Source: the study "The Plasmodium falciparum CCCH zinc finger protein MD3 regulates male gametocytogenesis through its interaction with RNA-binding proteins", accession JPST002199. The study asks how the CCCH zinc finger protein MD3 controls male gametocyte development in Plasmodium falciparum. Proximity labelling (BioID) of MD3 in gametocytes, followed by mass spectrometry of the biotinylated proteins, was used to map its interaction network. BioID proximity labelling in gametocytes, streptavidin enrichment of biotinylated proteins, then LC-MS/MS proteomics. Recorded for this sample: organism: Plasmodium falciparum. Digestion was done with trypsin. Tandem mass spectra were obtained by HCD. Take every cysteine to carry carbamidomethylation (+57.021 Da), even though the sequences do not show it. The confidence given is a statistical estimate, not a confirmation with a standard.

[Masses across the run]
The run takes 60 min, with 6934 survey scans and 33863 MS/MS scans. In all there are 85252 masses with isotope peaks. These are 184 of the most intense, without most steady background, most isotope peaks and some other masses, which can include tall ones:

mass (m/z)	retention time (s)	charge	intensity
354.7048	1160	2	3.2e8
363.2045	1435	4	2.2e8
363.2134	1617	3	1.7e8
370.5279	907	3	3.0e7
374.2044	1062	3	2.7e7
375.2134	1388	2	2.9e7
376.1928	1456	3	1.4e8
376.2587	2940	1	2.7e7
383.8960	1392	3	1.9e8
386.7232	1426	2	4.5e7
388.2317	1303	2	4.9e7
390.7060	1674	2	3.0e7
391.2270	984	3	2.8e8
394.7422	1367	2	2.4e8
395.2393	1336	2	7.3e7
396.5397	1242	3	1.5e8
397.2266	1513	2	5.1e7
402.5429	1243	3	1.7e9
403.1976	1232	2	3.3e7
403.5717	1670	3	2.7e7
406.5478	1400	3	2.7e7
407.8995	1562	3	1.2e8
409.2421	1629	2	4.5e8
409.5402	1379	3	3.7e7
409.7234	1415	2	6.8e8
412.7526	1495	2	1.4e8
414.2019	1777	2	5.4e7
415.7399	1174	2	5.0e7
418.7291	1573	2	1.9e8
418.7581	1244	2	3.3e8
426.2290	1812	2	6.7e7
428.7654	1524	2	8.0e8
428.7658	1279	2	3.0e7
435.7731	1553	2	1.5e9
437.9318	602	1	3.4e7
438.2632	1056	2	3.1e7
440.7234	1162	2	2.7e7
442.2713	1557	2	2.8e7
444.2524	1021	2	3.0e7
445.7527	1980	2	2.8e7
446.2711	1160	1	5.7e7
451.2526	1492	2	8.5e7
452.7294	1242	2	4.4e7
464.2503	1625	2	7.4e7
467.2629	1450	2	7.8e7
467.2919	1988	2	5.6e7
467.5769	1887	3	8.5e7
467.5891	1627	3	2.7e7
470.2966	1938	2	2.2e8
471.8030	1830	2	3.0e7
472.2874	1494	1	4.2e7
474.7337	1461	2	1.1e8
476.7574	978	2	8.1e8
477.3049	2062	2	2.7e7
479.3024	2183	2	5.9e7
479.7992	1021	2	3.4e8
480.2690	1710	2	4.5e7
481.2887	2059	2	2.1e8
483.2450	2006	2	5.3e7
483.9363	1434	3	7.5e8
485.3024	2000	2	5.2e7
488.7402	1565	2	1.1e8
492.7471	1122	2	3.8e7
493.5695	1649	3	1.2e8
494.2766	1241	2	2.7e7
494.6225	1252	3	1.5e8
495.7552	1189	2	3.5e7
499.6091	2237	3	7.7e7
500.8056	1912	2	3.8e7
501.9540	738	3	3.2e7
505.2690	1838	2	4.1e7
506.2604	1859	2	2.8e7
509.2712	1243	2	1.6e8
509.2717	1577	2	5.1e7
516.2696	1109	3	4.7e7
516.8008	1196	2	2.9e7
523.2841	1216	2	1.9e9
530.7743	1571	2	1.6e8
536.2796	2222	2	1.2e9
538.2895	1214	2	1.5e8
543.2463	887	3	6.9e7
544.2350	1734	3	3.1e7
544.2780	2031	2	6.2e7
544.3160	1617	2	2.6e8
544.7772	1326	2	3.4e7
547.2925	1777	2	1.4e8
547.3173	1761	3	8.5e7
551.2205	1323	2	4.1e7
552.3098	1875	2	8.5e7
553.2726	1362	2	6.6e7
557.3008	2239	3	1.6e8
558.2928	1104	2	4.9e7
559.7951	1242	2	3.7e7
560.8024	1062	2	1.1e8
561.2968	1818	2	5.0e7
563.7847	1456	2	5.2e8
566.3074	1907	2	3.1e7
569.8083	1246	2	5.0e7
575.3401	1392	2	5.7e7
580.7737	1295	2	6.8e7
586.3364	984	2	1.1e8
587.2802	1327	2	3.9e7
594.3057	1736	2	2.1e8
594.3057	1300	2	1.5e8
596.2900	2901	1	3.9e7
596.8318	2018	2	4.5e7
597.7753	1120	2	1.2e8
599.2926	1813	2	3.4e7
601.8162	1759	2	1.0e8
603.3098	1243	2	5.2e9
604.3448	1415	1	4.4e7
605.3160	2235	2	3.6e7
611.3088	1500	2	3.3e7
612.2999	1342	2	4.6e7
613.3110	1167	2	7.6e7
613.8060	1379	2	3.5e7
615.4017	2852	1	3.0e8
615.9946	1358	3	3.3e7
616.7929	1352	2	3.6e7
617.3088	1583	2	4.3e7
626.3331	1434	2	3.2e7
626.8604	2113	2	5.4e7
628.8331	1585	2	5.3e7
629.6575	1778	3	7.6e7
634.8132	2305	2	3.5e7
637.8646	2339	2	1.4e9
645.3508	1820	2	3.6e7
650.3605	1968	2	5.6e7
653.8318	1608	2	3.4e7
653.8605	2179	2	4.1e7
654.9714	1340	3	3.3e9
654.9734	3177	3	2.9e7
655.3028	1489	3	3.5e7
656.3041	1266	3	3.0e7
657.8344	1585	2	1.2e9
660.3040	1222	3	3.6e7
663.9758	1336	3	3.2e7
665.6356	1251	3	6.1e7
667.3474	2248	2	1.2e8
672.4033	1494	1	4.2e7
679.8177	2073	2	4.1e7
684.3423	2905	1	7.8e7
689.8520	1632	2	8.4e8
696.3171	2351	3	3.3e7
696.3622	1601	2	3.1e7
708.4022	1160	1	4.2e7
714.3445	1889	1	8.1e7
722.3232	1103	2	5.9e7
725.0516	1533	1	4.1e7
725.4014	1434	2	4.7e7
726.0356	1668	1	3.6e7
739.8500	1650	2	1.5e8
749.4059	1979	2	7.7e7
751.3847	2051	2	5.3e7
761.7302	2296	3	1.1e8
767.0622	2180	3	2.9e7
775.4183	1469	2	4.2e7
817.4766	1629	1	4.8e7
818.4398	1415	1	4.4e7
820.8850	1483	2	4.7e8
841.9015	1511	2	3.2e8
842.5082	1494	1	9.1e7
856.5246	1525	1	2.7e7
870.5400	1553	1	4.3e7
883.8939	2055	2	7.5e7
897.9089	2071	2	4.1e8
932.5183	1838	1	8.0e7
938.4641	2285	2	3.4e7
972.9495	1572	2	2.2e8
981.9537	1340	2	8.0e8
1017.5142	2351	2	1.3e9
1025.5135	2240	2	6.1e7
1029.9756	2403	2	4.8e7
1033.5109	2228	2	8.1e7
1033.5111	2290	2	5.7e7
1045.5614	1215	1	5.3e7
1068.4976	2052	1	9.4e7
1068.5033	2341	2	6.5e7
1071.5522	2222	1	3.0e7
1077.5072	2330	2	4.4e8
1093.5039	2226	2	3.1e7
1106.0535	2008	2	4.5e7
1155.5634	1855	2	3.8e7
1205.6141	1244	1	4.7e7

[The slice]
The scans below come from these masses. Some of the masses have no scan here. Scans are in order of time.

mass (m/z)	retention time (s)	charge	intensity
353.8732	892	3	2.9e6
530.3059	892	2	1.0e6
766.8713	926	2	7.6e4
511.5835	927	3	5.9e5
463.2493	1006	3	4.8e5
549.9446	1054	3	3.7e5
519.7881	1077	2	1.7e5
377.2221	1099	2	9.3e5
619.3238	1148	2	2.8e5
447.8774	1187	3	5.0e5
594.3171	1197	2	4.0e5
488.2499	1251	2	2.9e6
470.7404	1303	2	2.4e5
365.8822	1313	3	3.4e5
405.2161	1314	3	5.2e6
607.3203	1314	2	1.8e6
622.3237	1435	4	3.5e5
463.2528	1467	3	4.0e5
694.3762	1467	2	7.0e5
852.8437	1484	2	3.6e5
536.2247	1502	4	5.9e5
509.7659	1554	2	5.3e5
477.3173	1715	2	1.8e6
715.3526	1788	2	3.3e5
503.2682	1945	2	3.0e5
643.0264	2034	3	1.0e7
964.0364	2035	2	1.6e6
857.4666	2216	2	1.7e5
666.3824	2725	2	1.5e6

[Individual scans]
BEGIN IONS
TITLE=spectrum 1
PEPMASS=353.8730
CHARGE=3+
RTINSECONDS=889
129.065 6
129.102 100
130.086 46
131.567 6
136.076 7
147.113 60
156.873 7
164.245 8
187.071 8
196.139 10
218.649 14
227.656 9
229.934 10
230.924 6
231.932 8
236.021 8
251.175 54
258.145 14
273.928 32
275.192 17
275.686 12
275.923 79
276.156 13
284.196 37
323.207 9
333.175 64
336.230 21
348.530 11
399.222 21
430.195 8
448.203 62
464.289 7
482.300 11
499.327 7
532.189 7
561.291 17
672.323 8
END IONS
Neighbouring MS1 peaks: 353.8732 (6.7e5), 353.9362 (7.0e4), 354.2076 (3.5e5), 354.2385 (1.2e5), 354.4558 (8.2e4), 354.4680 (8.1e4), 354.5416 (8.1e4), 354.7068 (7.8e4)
Identified fragments:
- b2++, 129.102
- y1-NH3+, 130.086
- y1+, 147.113
- internal-GE, 187.071
- y2-H2O+, 258.145
- y2+, 276.156
- y3+, 333.175
- y4-H2O+, 430.195
- y4+, 448.203
- b4-NH3+, 482.300
- b4+, 499.327
- y5+, 561.291
- y6-H2O+, 672.323
Shortlist: {"KKLELDGEK": "secure"}

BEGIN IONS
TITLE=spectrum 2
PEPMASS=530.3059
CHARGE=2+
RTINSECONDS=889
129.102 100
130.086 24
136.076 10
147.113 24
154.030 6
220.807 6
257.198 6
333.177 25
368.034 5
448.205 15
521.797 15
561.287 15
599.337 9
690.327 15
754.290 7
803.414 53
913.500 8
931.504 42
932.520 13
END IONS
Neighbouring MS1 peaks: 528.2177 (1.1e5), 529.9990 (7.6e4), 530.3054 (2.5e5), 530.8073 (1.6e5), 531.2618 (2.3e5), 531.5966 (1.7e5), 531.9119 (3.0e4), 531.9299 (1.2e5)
The same neutral mass as scan 1, in a different charge state and at about the same time. The peaks in common include scan 1's y1+, y3+, y4+ and y5+.
Identified fragments:
- y1-H2O+, 129.102
- y1-NH3+, 130.086
- y1+, 147.113
- b2+, 257.198
- y3+, 333.177
- y4+, 448.205
- p-NH3++, 521.797
- y5+, 561.287
- y6+, 690.327
- y7+, 803.414
- b8+, 913.500
- y8+, 931.504
Shortlist: {"KKLELDGEK": "secure"}

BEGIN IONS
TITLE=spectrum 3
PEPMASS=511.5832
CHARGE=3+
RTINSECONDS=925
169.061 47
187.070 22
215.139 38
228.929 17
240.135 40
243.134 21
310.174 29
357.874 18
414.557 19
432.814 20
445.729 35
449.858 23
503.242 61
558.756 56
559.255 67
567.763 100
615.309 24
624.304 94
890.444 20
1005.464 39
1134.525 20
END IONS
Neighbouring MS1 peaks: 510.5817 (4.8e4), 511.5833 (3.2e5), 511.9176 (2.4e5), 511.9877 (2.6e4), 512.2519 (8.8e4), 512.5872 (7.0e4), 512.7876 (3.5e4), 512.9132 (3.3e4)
Identified fragments:
- b2-H2O+, 169.061
- b2+, 187.070
- internal-LE-CO, 215.139
- internal-LE, 243.134
- y2+, 310.174
- y7++, 445.729
- y8++, 503.242
- y9-H2O++, 558.756
- y9-NH3++, 559.255
- y9++, 567.763
- y10-H2O++, 615.309
- y10++, 624.304
- y7+, 890.444
- y8+, 1005.464
- y9+, 1134.525
Shortlist: {"EGVLEDSNKNHYK": "secure"}

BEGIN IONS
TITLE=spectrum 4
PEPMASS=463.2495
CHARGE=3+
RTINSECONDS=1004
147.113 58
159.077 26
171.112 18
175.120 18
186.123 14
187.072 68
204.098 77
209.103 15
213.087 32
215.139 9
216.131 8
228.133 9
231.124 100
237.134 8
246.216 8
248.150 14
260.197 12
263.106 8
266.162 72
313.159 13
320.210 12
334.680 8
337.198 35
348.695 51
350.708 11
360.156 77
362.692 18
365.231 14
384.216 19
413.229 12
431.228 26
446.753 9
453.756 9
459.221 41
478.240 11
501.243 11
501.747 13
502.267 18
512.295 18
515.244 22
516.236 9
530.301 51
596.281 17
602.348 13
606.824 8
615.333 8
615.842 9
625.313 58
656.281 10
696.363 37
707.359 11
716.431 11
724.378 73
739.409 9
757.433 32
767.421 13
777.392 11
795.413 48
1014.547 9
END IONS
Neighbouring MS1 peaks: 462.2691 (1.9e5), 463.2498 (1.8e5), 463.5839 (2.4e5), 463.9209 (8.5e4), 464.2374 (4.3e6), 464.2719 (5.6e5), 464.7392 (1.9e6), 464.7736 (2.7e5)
Identified fragments:
- y1+, 147.113
- b2+, 159.077
- y2+, 260.197
- b5+, 502.267
- b9++, 515.244
- y5+, 602.348
- y10-NH3++, 606.824
- y10++, 615.333
- y6+, 739.409
- y8+, 1014.547
Shortlist: {"SASKQFHNEVLK": "probable"}

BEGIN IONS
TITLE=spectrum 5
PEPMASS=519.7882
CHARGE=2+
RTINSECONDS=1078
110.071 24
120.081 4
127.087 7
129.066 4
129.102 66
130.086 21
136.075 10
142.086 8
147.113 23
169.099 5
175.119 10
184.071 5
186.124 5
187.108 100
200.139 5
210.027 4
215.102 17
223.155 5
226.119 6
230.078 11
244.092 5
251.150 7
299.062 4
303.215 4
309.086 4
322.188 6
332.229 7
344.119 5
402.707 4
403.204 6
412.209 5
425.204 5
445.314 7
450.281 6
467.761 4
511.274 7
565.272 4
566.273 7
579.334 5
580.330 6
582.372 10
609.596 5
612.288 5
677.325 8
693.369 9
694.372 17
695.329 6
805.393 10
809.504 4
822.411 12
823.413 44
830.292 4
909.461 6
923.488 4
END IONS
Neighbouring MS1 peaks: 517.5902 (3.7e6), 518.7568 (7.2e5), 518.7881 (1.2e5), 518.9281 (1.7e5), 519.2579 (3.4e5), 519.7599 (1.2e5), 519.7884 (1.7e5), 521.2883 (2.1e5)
Identified fragments:
- immonium H, 110.071
- y1-H2O+, 129.102
- y1-NH3+, 130.086
- y1+, 147.113
- b2+, 230.078
- y3+, 332.229
- b3+, 344.119
- y4+, 445.314
- p-NH3++, 511.274
- y5+, 582.372
- y7+, 809.504
Shortlist: {"NDNLHLGKK": "secure"}

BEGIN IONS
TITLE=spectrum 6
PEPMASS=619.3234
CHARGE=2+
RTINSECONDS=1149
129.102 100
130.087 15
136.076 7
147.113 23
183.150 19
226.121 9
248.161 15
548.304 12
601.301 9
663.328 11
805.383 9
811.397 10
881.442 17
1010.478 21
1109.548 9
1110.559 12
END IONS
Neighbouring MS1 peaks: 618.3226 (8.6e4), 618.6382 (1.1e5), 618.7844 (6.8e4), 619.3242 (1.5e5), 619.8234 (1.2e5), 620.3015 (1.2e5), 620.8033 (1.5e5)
Identified fragments:
- y1-H2O+, 129.102
- y1-NH3+, 130.087
- y1+, 147.113
- y2+, 248.161
- y5+, 548.304
- y6+, 663.328
- y8+, 881.442
- y9+, 1010.478
- y10+, 1109.548
Shortlist: {"KVEAFDSNVTK": "secure"}

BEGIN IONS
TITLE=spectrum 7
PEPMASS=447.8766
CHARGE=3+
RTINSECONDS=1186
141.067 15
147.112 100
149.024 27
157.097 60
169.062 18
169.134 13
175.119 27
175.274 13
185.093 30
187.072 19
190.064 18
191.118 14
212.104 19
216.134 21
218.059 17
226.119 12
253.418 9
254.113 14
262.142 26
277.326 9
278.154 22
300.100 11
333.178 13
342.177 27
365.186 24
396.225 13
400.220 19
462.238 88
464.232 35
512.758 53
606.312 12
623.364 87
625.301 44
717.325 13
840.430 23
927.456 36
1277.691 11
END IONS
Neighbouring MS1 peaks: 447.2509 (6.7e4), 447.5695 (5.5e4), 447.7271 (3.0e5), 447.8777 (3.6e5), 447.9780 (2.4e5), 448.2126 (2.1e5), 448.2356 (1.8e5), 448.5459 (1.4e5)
Identified fragments:
- y1+, 147.112
- internal-PS-CO, 157.097
- b2-H2O+, 169.062
- internal-PS, 185.093
- b2+, 187.072
- internal-SK, 216.134
- y2+, 278.154
- b3-H2O+, 300.100
- y9+++, 342.177
- y3+, 365.186
- internal-PSSK, 400.220
- y4+, 462.238
- y8++, 464.232
- y9++, 512.758
- y5+, 625.301
- b7+, 717.325
- y7+, 840.430
- y8+, 927.456
Shortlist: {"EGMPSSKYPSMK": "secure"}

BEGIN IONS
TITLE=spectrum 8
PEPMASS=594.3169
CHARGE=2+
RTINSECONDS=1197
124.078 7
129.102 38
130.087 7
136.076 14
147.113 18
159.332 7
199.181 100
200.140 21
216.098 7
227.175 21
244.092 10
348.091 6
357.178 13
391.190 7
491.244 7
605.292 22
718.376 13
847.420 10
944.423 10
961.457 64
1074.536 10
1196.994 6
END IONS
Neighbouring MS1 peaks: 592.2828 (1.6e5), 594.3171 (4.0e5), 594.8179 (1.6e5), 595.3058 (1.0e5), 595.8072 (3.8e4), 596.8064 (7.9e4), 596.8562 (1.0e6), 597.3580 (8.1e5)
Identified fragments:
- y1-H2O+, 129.102
- y1-NH3+, 130.087
- y1+, 147.113
- a2+, 199.181
- internal-NE-CO, 216.098
- b2+, 227.175
- internal-NE, 244.092
- internal-INE, 357.178
- y4+, 491.244
- y5+, 605.292
- y6+, 718.376
- y7+, 847.420
- y8-NH3+, 944.423
- y8+, 961.457
- y9+, 1074.536
Shortlist: {"IINEINNETK": "secure"}

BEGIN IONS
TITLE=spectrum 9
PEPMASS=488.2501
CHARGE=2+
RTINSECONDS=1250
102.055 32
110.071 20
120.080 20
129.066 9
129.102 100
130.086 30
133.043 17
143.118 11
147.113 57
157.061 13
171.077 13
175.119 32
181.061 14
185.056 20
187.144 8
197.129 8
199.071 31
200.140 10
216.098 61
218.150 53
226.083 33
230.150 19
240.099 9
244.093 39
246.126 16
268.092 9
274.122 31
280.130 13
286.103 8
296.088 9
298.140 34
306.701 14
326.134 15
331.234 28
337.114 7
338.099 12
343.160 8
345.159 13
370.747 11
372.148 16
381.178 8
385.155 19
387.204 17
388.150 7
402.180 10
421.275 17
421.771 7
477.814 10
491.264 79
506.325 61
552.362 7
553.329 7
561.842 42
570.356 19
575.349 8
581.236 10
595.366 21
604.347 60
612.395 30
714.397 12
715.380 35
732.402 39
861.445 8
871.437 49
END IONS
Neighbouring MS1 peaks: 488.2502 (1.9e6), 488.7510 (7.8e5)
Identified fragments:
- immonium E, 102.055
- y1-H2O+, 129.102
- y1-NH3+, 130.086
- immonium C(cam), 133.043
- y1+, 147.113
- y2-H2O+, 200.140
- a2+, 216.098
- y2+, 218.150
- b2-H2O+, 226.083
- b2+, 244.093
- y3+, 331.234
- internal-CLA, 345.159
- b3+, 372.148
- internal-ICL, 387.204
- internal-QIC, 402.180
- y4+, 491.264
- y5+, 604.347
- y6-NH3+, 715.380
- y6+, 732.402
- y7+, 861.445
Shortlist: {"NEQICLAK": "secure"}

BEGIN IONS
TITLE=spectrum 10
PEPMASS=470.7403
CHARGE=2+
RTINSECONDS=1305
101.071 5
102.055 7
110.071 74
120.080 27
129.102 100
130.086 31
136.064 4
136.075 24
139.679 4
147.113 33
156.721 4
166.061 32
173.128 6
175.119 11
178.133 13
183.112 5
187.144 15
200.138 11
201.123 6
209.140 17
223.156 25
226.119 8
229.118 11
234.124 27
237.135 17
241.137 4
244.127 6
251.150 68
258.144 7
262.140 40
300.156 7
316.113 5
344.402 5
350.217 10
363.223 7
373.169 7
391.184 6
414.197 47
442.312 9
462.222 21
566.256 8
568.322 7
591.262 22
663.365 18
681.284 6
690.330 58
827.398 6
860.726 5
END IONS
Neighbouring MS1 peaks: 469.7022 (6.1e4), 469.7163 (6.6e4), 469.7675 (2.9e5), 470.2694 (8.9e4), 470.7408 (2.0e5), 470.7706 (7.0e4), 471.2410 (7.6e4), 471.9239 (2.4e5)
Identified fragments:
- immonium E, 102.055
- immonium H, 110.071
- y1-H2O+, 129.102
- y1-NH3+, 130.086
- y1+, 147.113
- internal-VE-CO, 201.123
- internal-HV-CO, 209.140
- a2+, 223.156
- internal-VE, 229.118
- internal-HV, 237.135
- y2-H2O+, 244.127
- b2+, 251.150
- y2+, 262.140
- internal-VEA, 300.156
- internal-AED, 316.113
- b3+, 350.217
- y3-H2O+, 373.169
- y3+, 391.184
- y7++, 414.197
- y4+, 462.222
- y5+, 591.262
- y6+, 690.330
- y7+, 827.398
Shortlist: {"LHVEAEDK": "secure"}

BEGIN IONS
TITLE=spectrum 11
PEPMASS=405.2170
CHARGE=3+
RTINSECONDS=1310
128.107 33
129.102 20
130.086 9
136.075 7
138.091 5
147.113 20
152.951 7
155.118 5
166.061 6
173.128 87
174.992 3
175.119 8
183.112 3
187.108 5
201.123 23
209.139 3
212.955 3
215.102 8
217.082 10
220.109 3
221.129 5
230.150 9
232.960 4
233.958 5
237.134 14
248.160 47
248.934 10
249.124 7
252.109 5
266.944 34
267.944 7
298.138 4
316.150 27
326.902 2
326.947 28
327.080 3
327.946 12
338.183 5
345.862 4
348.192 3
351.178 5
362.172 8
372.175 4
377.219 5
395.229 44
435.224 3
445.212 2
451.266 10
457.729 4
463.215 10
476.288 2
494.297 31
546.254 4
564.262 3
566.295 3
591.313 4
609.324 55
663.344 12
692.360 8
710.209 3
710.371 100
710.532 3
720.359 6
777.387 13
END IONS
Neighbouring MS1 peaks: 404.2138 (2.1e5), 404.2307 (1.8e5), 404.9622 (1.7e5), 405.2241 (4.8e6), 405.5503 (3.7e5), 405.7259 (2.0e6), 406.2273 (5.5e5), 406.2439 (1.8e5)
Identified fragments:
- immonium Y, 136.075
- a2+, 173.128
- y1+, 175.119
- b2-H2O+, 183.112
- b2+, 201.123
- y2+, 338.183
- internal-VHN, 351.178
- y3+, 451.266
- y7++, 457.729
- y4+, 566.295
- y5+, 663.344
- y6+, 777.387
Shortlist: {"SIVHNPDIYR": "secure"}

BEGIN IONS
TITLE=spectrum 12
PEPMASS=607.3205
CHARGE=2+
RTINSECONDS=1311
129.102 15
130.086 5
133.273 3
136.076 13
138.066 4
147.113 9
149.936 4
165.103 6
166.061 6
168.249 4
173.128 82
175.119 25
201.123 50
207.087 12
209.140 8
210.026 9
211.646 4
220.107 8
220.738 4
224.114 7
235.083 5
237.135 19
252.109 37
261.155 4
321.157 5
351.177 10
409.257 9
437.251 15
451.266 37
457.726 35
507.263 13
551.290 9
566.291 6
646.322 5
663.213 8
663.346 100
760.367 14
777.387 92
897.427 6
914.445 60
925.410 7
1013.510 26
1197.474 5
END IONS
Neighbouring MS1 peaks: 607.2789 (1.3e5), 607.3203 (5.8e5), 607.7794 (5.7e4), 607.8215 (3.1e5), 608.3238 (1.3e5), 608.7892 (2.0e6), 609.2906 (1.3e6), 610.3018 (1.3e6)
Same neutral mass as scan 11, in a different charge state and at about the same time. The peaks in common include that scan's b2+, y1+, y3+, y4+, y5+, y6+ and y7++.
Identified fragments:
- immonium Y, 136.076
- a2+, 173.128
- y1+, 175.119
- b2+, 201.123
- internal-VH-CO, 209.140
- internal-HN-CO, 224.114
- internal-VH, 237.135
- internal-HN, 252.109
- y2-NH3+, 321.157
- internal-VHN, 351.177
- a4+, 409.257
- b4+, 437.251
- y3+, 451.266
- y7++, 457.726
- y8++, 507.263
- b5+, 551.290
- y4+, 566.291
- y5-NH3+, 646.322
- y5+, 663.346
- y6-NH3+, 760.367
- y6+, 777.387
- y7-NH3+, 897.427
- y7+, 914.445
- y8+, 1013.510
Shortlist: {"SIVHNPDIYR": "secure"}

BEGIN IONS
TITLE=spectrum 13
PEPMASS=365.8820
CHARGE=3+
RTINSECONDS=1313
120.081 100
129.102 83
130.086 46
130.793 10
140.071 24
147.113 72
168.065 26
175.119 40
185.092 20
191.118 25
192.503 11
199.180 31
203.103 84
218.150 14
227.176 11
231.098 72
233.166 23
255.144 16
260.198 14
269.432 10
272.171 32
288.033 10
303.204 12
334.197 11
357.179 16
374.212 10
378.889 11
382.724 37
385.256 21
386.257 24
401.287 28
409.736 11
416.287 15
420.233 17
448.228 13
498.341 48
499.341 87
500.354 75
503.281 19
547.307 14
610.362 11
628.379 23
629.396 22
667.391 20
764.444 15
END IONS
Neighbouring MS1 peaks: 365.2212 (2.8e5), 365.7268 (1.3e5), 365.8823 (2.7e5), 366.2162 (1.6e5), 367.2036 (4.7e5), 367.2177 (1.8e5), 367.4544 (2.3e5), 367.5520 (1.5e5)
Identified fragments:
- immonium F, 120.081
- y1-H2O+, 129.102
- y1-NH3+, 130.086
- y1+, 147.113
- y2+, 218.150
- a2+, 233.166
- y6++, 334.197
- y7-NH3++, 374.212
- y7++, 382.724
- y4+, 416.287
- internal-PNHV, 448.228
- y6+, 667.391
- y7+, 764.444
Shortlist: {"IFAPNHVVAK": "probable"}

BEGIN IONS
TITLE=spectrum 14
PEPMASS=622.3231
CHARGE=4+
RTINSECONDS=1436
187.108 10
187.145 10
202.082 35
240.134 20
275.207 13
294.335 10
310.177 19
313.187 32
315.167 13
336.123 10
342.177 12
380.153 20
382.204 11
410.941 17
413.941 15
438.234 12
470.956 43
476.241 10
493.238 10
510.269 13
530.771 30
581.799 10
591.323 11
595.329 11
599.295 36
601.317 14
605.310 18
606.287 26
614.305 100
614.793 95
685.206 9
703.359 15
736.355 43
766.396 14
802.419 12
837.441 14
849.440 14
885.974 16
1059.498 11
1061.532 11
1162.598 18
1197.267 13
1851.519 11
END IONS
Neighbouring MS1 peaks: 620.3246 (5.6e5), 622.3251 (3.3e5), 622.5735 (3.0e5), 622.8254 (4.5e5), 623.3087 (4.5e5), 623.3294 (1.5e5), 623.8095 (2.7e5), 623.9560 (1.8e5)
Identified fragments:
- y3-NH3++, 187.108
- b2+, 202.082
- y2+, 275.207
- b3+, 315.167
- y10++, 581.799
- y6+, 703.359
- y14++, 766.396
- y16++, 837.441
- y17++, 885.974
- y9+, 1061.532
- y10+, 1162.598
Shortlist: {"SNLSVGSAPAAAAQVTTEKPSEDKK": "probable"}

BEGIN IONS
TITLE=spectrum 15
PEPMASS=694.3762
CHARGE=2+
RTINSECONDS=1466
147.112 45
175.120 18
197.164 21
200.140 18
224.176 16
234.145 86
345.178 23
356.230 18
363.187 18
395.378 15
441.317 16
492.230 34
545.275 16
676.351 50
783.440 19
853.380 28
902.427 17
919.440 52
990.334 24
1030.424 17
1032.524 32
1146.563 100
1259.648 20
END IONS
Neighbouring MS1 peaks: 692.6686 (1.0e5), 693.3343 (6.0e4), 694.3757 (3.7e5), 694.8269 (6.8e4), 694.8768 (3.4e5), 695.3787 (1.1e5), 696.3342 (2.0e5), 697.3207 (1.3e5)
Identified fragments:
- y1+, 147.112
- b2-H2O+, 224.176
- y2+, 234.145
- y3-H2O+, 345.178
- b3+, 356.230
- y3+, 363.187
- y4+, 492.230
- y6+, 676.351
- b7+, 783.440
- y8+, 919.440
- y9+, 1032.524
- y10+, 1146.563
- y11+, 1259.648
Shortlist: {"KININEAIEESK": "secure"}

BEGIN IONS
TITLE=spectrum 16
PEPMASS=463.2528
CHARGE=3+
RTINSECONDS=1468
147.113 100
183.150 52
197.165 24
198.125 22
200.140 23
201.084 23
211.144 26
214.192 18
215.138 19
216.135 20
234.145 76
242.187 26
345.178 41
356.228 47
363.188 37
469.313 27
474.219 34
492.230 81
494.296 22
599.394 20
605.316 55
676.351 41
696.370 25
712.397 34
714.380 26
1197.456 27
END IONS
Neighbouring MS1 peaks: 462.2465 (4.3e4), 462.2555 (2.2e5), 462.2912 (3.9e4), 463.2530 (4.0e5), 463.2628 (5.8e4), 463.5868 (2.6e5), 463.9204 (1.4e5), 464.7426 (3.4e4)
Same neutral mass as scan 15, in a different charge state and at about the same time. Shared peaks include that scan's b3+, y1+, y2+, y3+, y4+ and y6+.
Identified fragments:
- y1+, 147.113
- a2+, 214.192
- y2-H2O+, 216.135
- y2+, 234.145
- b2+, 242.187
- y3-H2O+, 345.178
- b3+, 356.228
- y3+, 363.188
- b4+, 469.313
- y4-H2O+, 474.219
- y4+, 492.230
- y5+, 605.316
- y6+, 676.351
- b6+, 712.397
Shortlist: {"KININEAIEESK": "secure"}

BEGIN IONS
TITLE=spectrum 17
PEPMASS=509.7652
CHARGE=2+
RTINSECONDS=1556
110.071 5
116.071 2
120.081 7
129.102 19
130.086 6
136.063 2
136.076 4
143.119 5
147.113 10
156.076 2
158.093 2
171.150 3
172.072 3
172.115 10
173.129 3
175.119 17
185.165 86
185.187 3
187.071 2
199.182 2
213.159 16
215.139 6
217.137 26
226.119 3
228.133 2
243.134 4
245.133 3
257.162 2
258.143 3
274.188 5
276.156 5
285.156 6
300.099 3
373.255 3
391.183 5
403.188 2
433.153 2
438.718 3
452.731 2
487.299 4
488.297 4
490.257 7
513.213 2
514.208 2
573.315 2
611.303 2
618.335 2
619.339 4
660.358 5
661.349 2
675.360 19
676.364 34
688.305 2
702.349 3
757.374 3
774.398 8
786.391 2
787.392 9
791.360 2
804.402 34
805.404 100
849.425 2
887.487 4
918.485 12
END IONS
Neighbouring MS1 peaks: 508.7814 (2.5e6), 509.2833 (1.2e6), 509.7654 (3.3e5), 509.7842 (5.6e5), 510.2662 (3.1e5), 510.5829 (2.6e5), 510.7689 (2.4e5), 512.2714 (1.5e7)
Identified fragments:
- y1-H2O+, 129.102
- y1-NH3+, 130.086
- y1+, 147.113
- a2+, 217.137
- b2+, 245.133
- y2-H2O+, 258.143
- y2+, 276.156
- y3+, 391.183
- y6+, 660.358
- y7-NH3+, 757.374
- y7+, 774.398
- y8+, 887.487
Shortlist: {"MLNGIVDEK": "probable"}
Probable second peptide in the scan: VIEGMNVVR (2+, m/z 508.78): y1+ 175.119, b2+ 213.159, y2+ 274.188, y3+ 373.255, y4+ 487.299, y6+ 675.360, y7+ 804.402

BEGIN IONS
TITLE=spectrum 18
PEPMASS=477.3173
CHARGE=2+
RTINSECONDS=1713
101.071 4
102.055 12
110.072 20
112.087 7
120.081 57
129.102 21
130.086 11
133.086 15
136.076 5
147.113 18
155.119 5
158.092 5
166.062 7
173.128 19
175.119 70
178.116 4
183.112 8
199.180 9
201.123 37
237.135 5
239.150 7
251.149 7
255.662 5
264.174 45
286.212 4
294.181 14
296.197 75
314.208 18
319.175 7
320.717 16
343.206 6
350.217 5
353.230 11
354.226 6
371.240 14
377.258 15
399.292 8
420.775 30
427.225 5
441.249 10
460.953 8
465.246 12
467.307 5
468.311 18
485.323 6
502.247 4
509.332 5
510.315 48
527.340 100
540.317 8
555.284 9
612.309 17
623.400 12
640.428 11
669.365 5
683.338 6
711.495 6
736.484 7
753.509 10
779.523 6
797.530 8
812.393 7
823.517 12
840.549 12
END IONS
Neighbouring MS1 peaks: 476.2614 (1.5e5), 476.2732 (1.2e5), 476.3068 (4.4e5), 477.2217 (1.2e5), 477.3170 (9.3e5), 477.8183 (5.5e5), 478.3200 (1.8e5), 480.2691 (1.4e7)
Identified fragments:
- immonium R-NH3, 112.087
- y1-NH3+, 158.092
- a2+, 173.128
- y1+, 175.119
- b2-H2O+, 183.112
- b2+, 201.123
- y4-NH3++, 255.662
- y4++, 264.174
- a3+, 286.212
- b3-H2O+, 296.197
- b3+, 314.208
- y5++, 320.717
- internal-PVR, 353.230
- y6++, 377.258
- y7++, 420.775
- p-H2O++, 468.311
- y4-H2O+, 509.332
- y4-NH3+, 510.315
- y4+, 527.340
- y5-NH3+, 623.400
- y5+, 640.428
- y6-NH3+, 736.484
- y6+, 753.509
- b7+, 779.523
- y7-NH3+, 823.517
- y7+, 840.549
Shortlist: {"LSLIPVRR": "secure"}

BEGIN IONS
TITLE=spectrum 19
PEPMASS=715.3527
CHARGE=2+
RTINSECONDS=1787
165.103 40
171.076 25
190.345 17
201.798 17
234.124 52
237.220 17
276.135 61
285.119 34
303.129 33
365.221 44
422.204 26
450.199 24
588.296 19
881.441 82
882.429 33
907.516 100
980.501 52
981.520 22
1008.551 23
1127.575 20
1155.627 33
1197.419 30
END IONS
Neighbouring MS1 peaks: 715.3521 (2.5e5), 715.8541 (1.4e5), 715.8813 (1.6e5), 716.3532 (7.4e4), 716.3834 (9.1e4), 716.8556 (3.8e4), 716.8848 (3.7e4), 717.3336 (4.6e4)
Identified fragments:
- b2-H2O+, 171.076
- b3-H2O+, 285.119
- b3+, 303.129
- y3+, 365.221
- a4+, 422.204
- b4+, 450.199
- y8+, 881.441
- y9+, 980.501
- y10+, 1127.575
Shortlist: {"STNFVNSDTVFAK": "probable"}

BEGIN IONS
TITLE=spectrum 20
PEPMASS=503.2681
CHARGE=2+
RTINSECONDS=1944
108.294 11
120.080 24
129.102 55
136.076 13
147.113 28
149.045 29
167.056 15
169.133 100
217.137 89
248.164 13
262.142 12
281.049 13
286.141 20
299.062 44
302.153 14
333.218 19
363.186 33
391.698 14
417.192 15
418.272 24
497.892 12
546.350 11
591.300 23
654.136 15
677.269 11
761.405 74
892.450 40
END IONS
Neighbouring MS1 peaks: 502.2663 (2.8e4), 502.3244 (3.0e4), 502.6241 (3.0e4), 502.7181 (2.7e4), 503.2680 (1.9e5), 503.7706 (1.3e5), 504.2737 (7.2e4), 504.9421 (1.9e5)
Identified fragments:
- y1-H2O+, 129.102
- y1+, 147.113
- a2+, 217.137
- y2+, 262.142
- internal-GLD, 286.141
- b3+, 302.153
- y3+, 363.186
- y5+, 591.300
- y7+, 761.405
- y8+, 892.450
Shortlist: {"IMGLDITDK": "secure"}

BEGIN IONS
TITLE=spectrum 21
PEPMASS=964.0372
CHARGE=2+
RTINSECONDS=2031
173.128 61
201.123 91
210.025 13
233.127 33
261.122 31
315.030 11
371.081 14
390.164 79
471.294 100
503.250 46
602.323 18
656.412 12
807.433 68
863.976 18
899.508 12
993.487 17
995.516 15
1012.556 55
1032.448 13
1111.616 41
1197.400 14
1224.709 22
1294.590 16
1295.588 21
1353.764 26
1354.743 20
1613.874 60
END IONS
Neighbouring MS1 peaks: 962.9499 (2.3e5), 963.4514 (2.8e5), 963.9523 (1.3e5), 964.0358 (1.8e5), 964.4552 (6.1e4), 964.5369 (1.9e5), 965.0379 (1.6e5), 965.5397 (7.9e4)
Identified fragments:
- a2+, 173.128
- b2+, 201.123
- internal-PY-CO, 233.127
- internal-PY, 261.122
- internal-PYE, 390.164
- y4+, 471.294
- internal-LPYE, 503.250
- internal-PYEIV, 602.323
- y6+, 656.412
- y14++, 807.433
- y15++, 863.976
- y9-NH3+, 995.516
- y9+, 1012.556
- y10+, 1111.616
- y11+, 1224.709
- y12+, 1353.764
- y14+, 1613.874
Shortlist: {"SLLPYEIVNNQGKPNIK": "secure"}

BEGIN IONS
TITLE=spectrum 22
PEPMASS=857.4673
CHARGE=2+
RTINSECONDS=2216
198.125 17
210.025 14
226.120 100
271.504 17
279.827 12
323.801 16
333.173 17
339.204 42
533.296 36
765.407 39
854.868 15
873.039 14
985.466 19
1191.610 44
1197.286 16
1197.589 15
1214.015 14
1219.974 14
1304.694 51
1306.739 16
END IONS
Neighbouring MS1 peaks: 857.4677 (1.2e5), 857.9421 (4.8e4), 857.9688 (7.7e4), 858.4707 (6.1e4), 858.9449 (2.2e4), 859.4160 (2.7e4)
Identified fragments:
- y3+, 333.173
- internal-PQL, 339.204
- y5+, 533.296
- y14++, 765.407
- y11+, 1191.610
- y12+, 1304.694
Shortlist: {"IAPQLSTEELVSLGEK": "probable"}

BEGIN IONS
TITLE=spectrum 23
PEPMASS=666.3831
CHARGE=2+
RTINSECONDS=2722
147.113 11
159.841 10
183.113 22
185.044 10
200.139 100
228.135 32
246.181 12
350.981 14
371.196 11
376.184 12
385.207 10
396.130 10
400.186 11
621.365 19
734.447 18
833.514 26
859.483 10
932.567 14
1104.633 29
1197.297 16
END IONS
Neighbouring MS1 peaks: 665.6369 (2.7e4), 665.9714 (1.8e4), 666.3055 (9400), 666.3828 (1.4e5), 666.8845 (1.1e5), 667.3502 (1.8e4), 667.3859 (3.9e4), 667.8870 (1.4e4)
Identified fragments:
- y1+, 147.113
- a2+, 200.139
- b2+, 228.135
- y2+, 246.181
- internal-GDVV, 371.196
- internal-LGDV, 385.207
- b4+, 400.186
- y5+, 621.365
- y6+, 734.447
- y7+, 833.514
- y10+, 1104.633
Shortlist: {"NLGDVVLFDIVK": "secure"}

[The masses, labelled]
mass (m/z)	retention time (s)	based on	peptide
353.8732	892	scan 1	KKLELDGEK
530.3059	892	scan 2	KKLELDGEK
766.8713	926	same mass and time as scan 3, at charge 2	EGVLEDSNKNHYK
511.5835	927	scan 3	EGVLEDSNKNHYK
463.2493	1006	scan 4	SASKQFHNEVLK
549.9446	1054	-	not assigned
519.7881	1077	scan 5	NDNLHLGKK
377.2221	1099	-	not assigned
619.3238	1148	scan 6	KVEAFDSNVTK
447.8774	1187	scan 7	EGMPSSKYPSMK
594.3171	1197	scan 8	IINEINNETK
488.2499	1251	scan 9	NEQICLAK
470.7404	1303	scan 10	LHVEAEDK
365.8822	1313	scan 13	IFAPNHVVAK
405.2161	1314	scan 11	SIVHNPDIYR
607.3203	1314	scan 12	SIVHNPDIYR
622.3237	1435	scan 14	SNLSVGSAPAAAAQVTTEKPSEDKK
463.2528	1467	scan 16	KININEAIEESK
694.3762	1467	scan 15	KININEAIEESK
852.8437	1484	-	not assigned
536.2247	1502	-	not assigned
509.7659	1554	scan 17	MLNGIVDEK
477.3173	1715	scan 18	LSLIPVRR
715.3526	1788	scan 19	STNFVNSDTVFAK
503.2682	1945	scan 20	IMGLDITDK
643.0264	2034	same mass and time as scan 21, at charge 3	SLLPYEIVNNQGKPNIK
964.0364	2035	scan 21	SLLPYEIVNNQGKPNIK
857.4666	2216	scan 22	IAPQLSTEELVSLGEK
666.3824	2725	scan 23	NLGDVVLFDIVK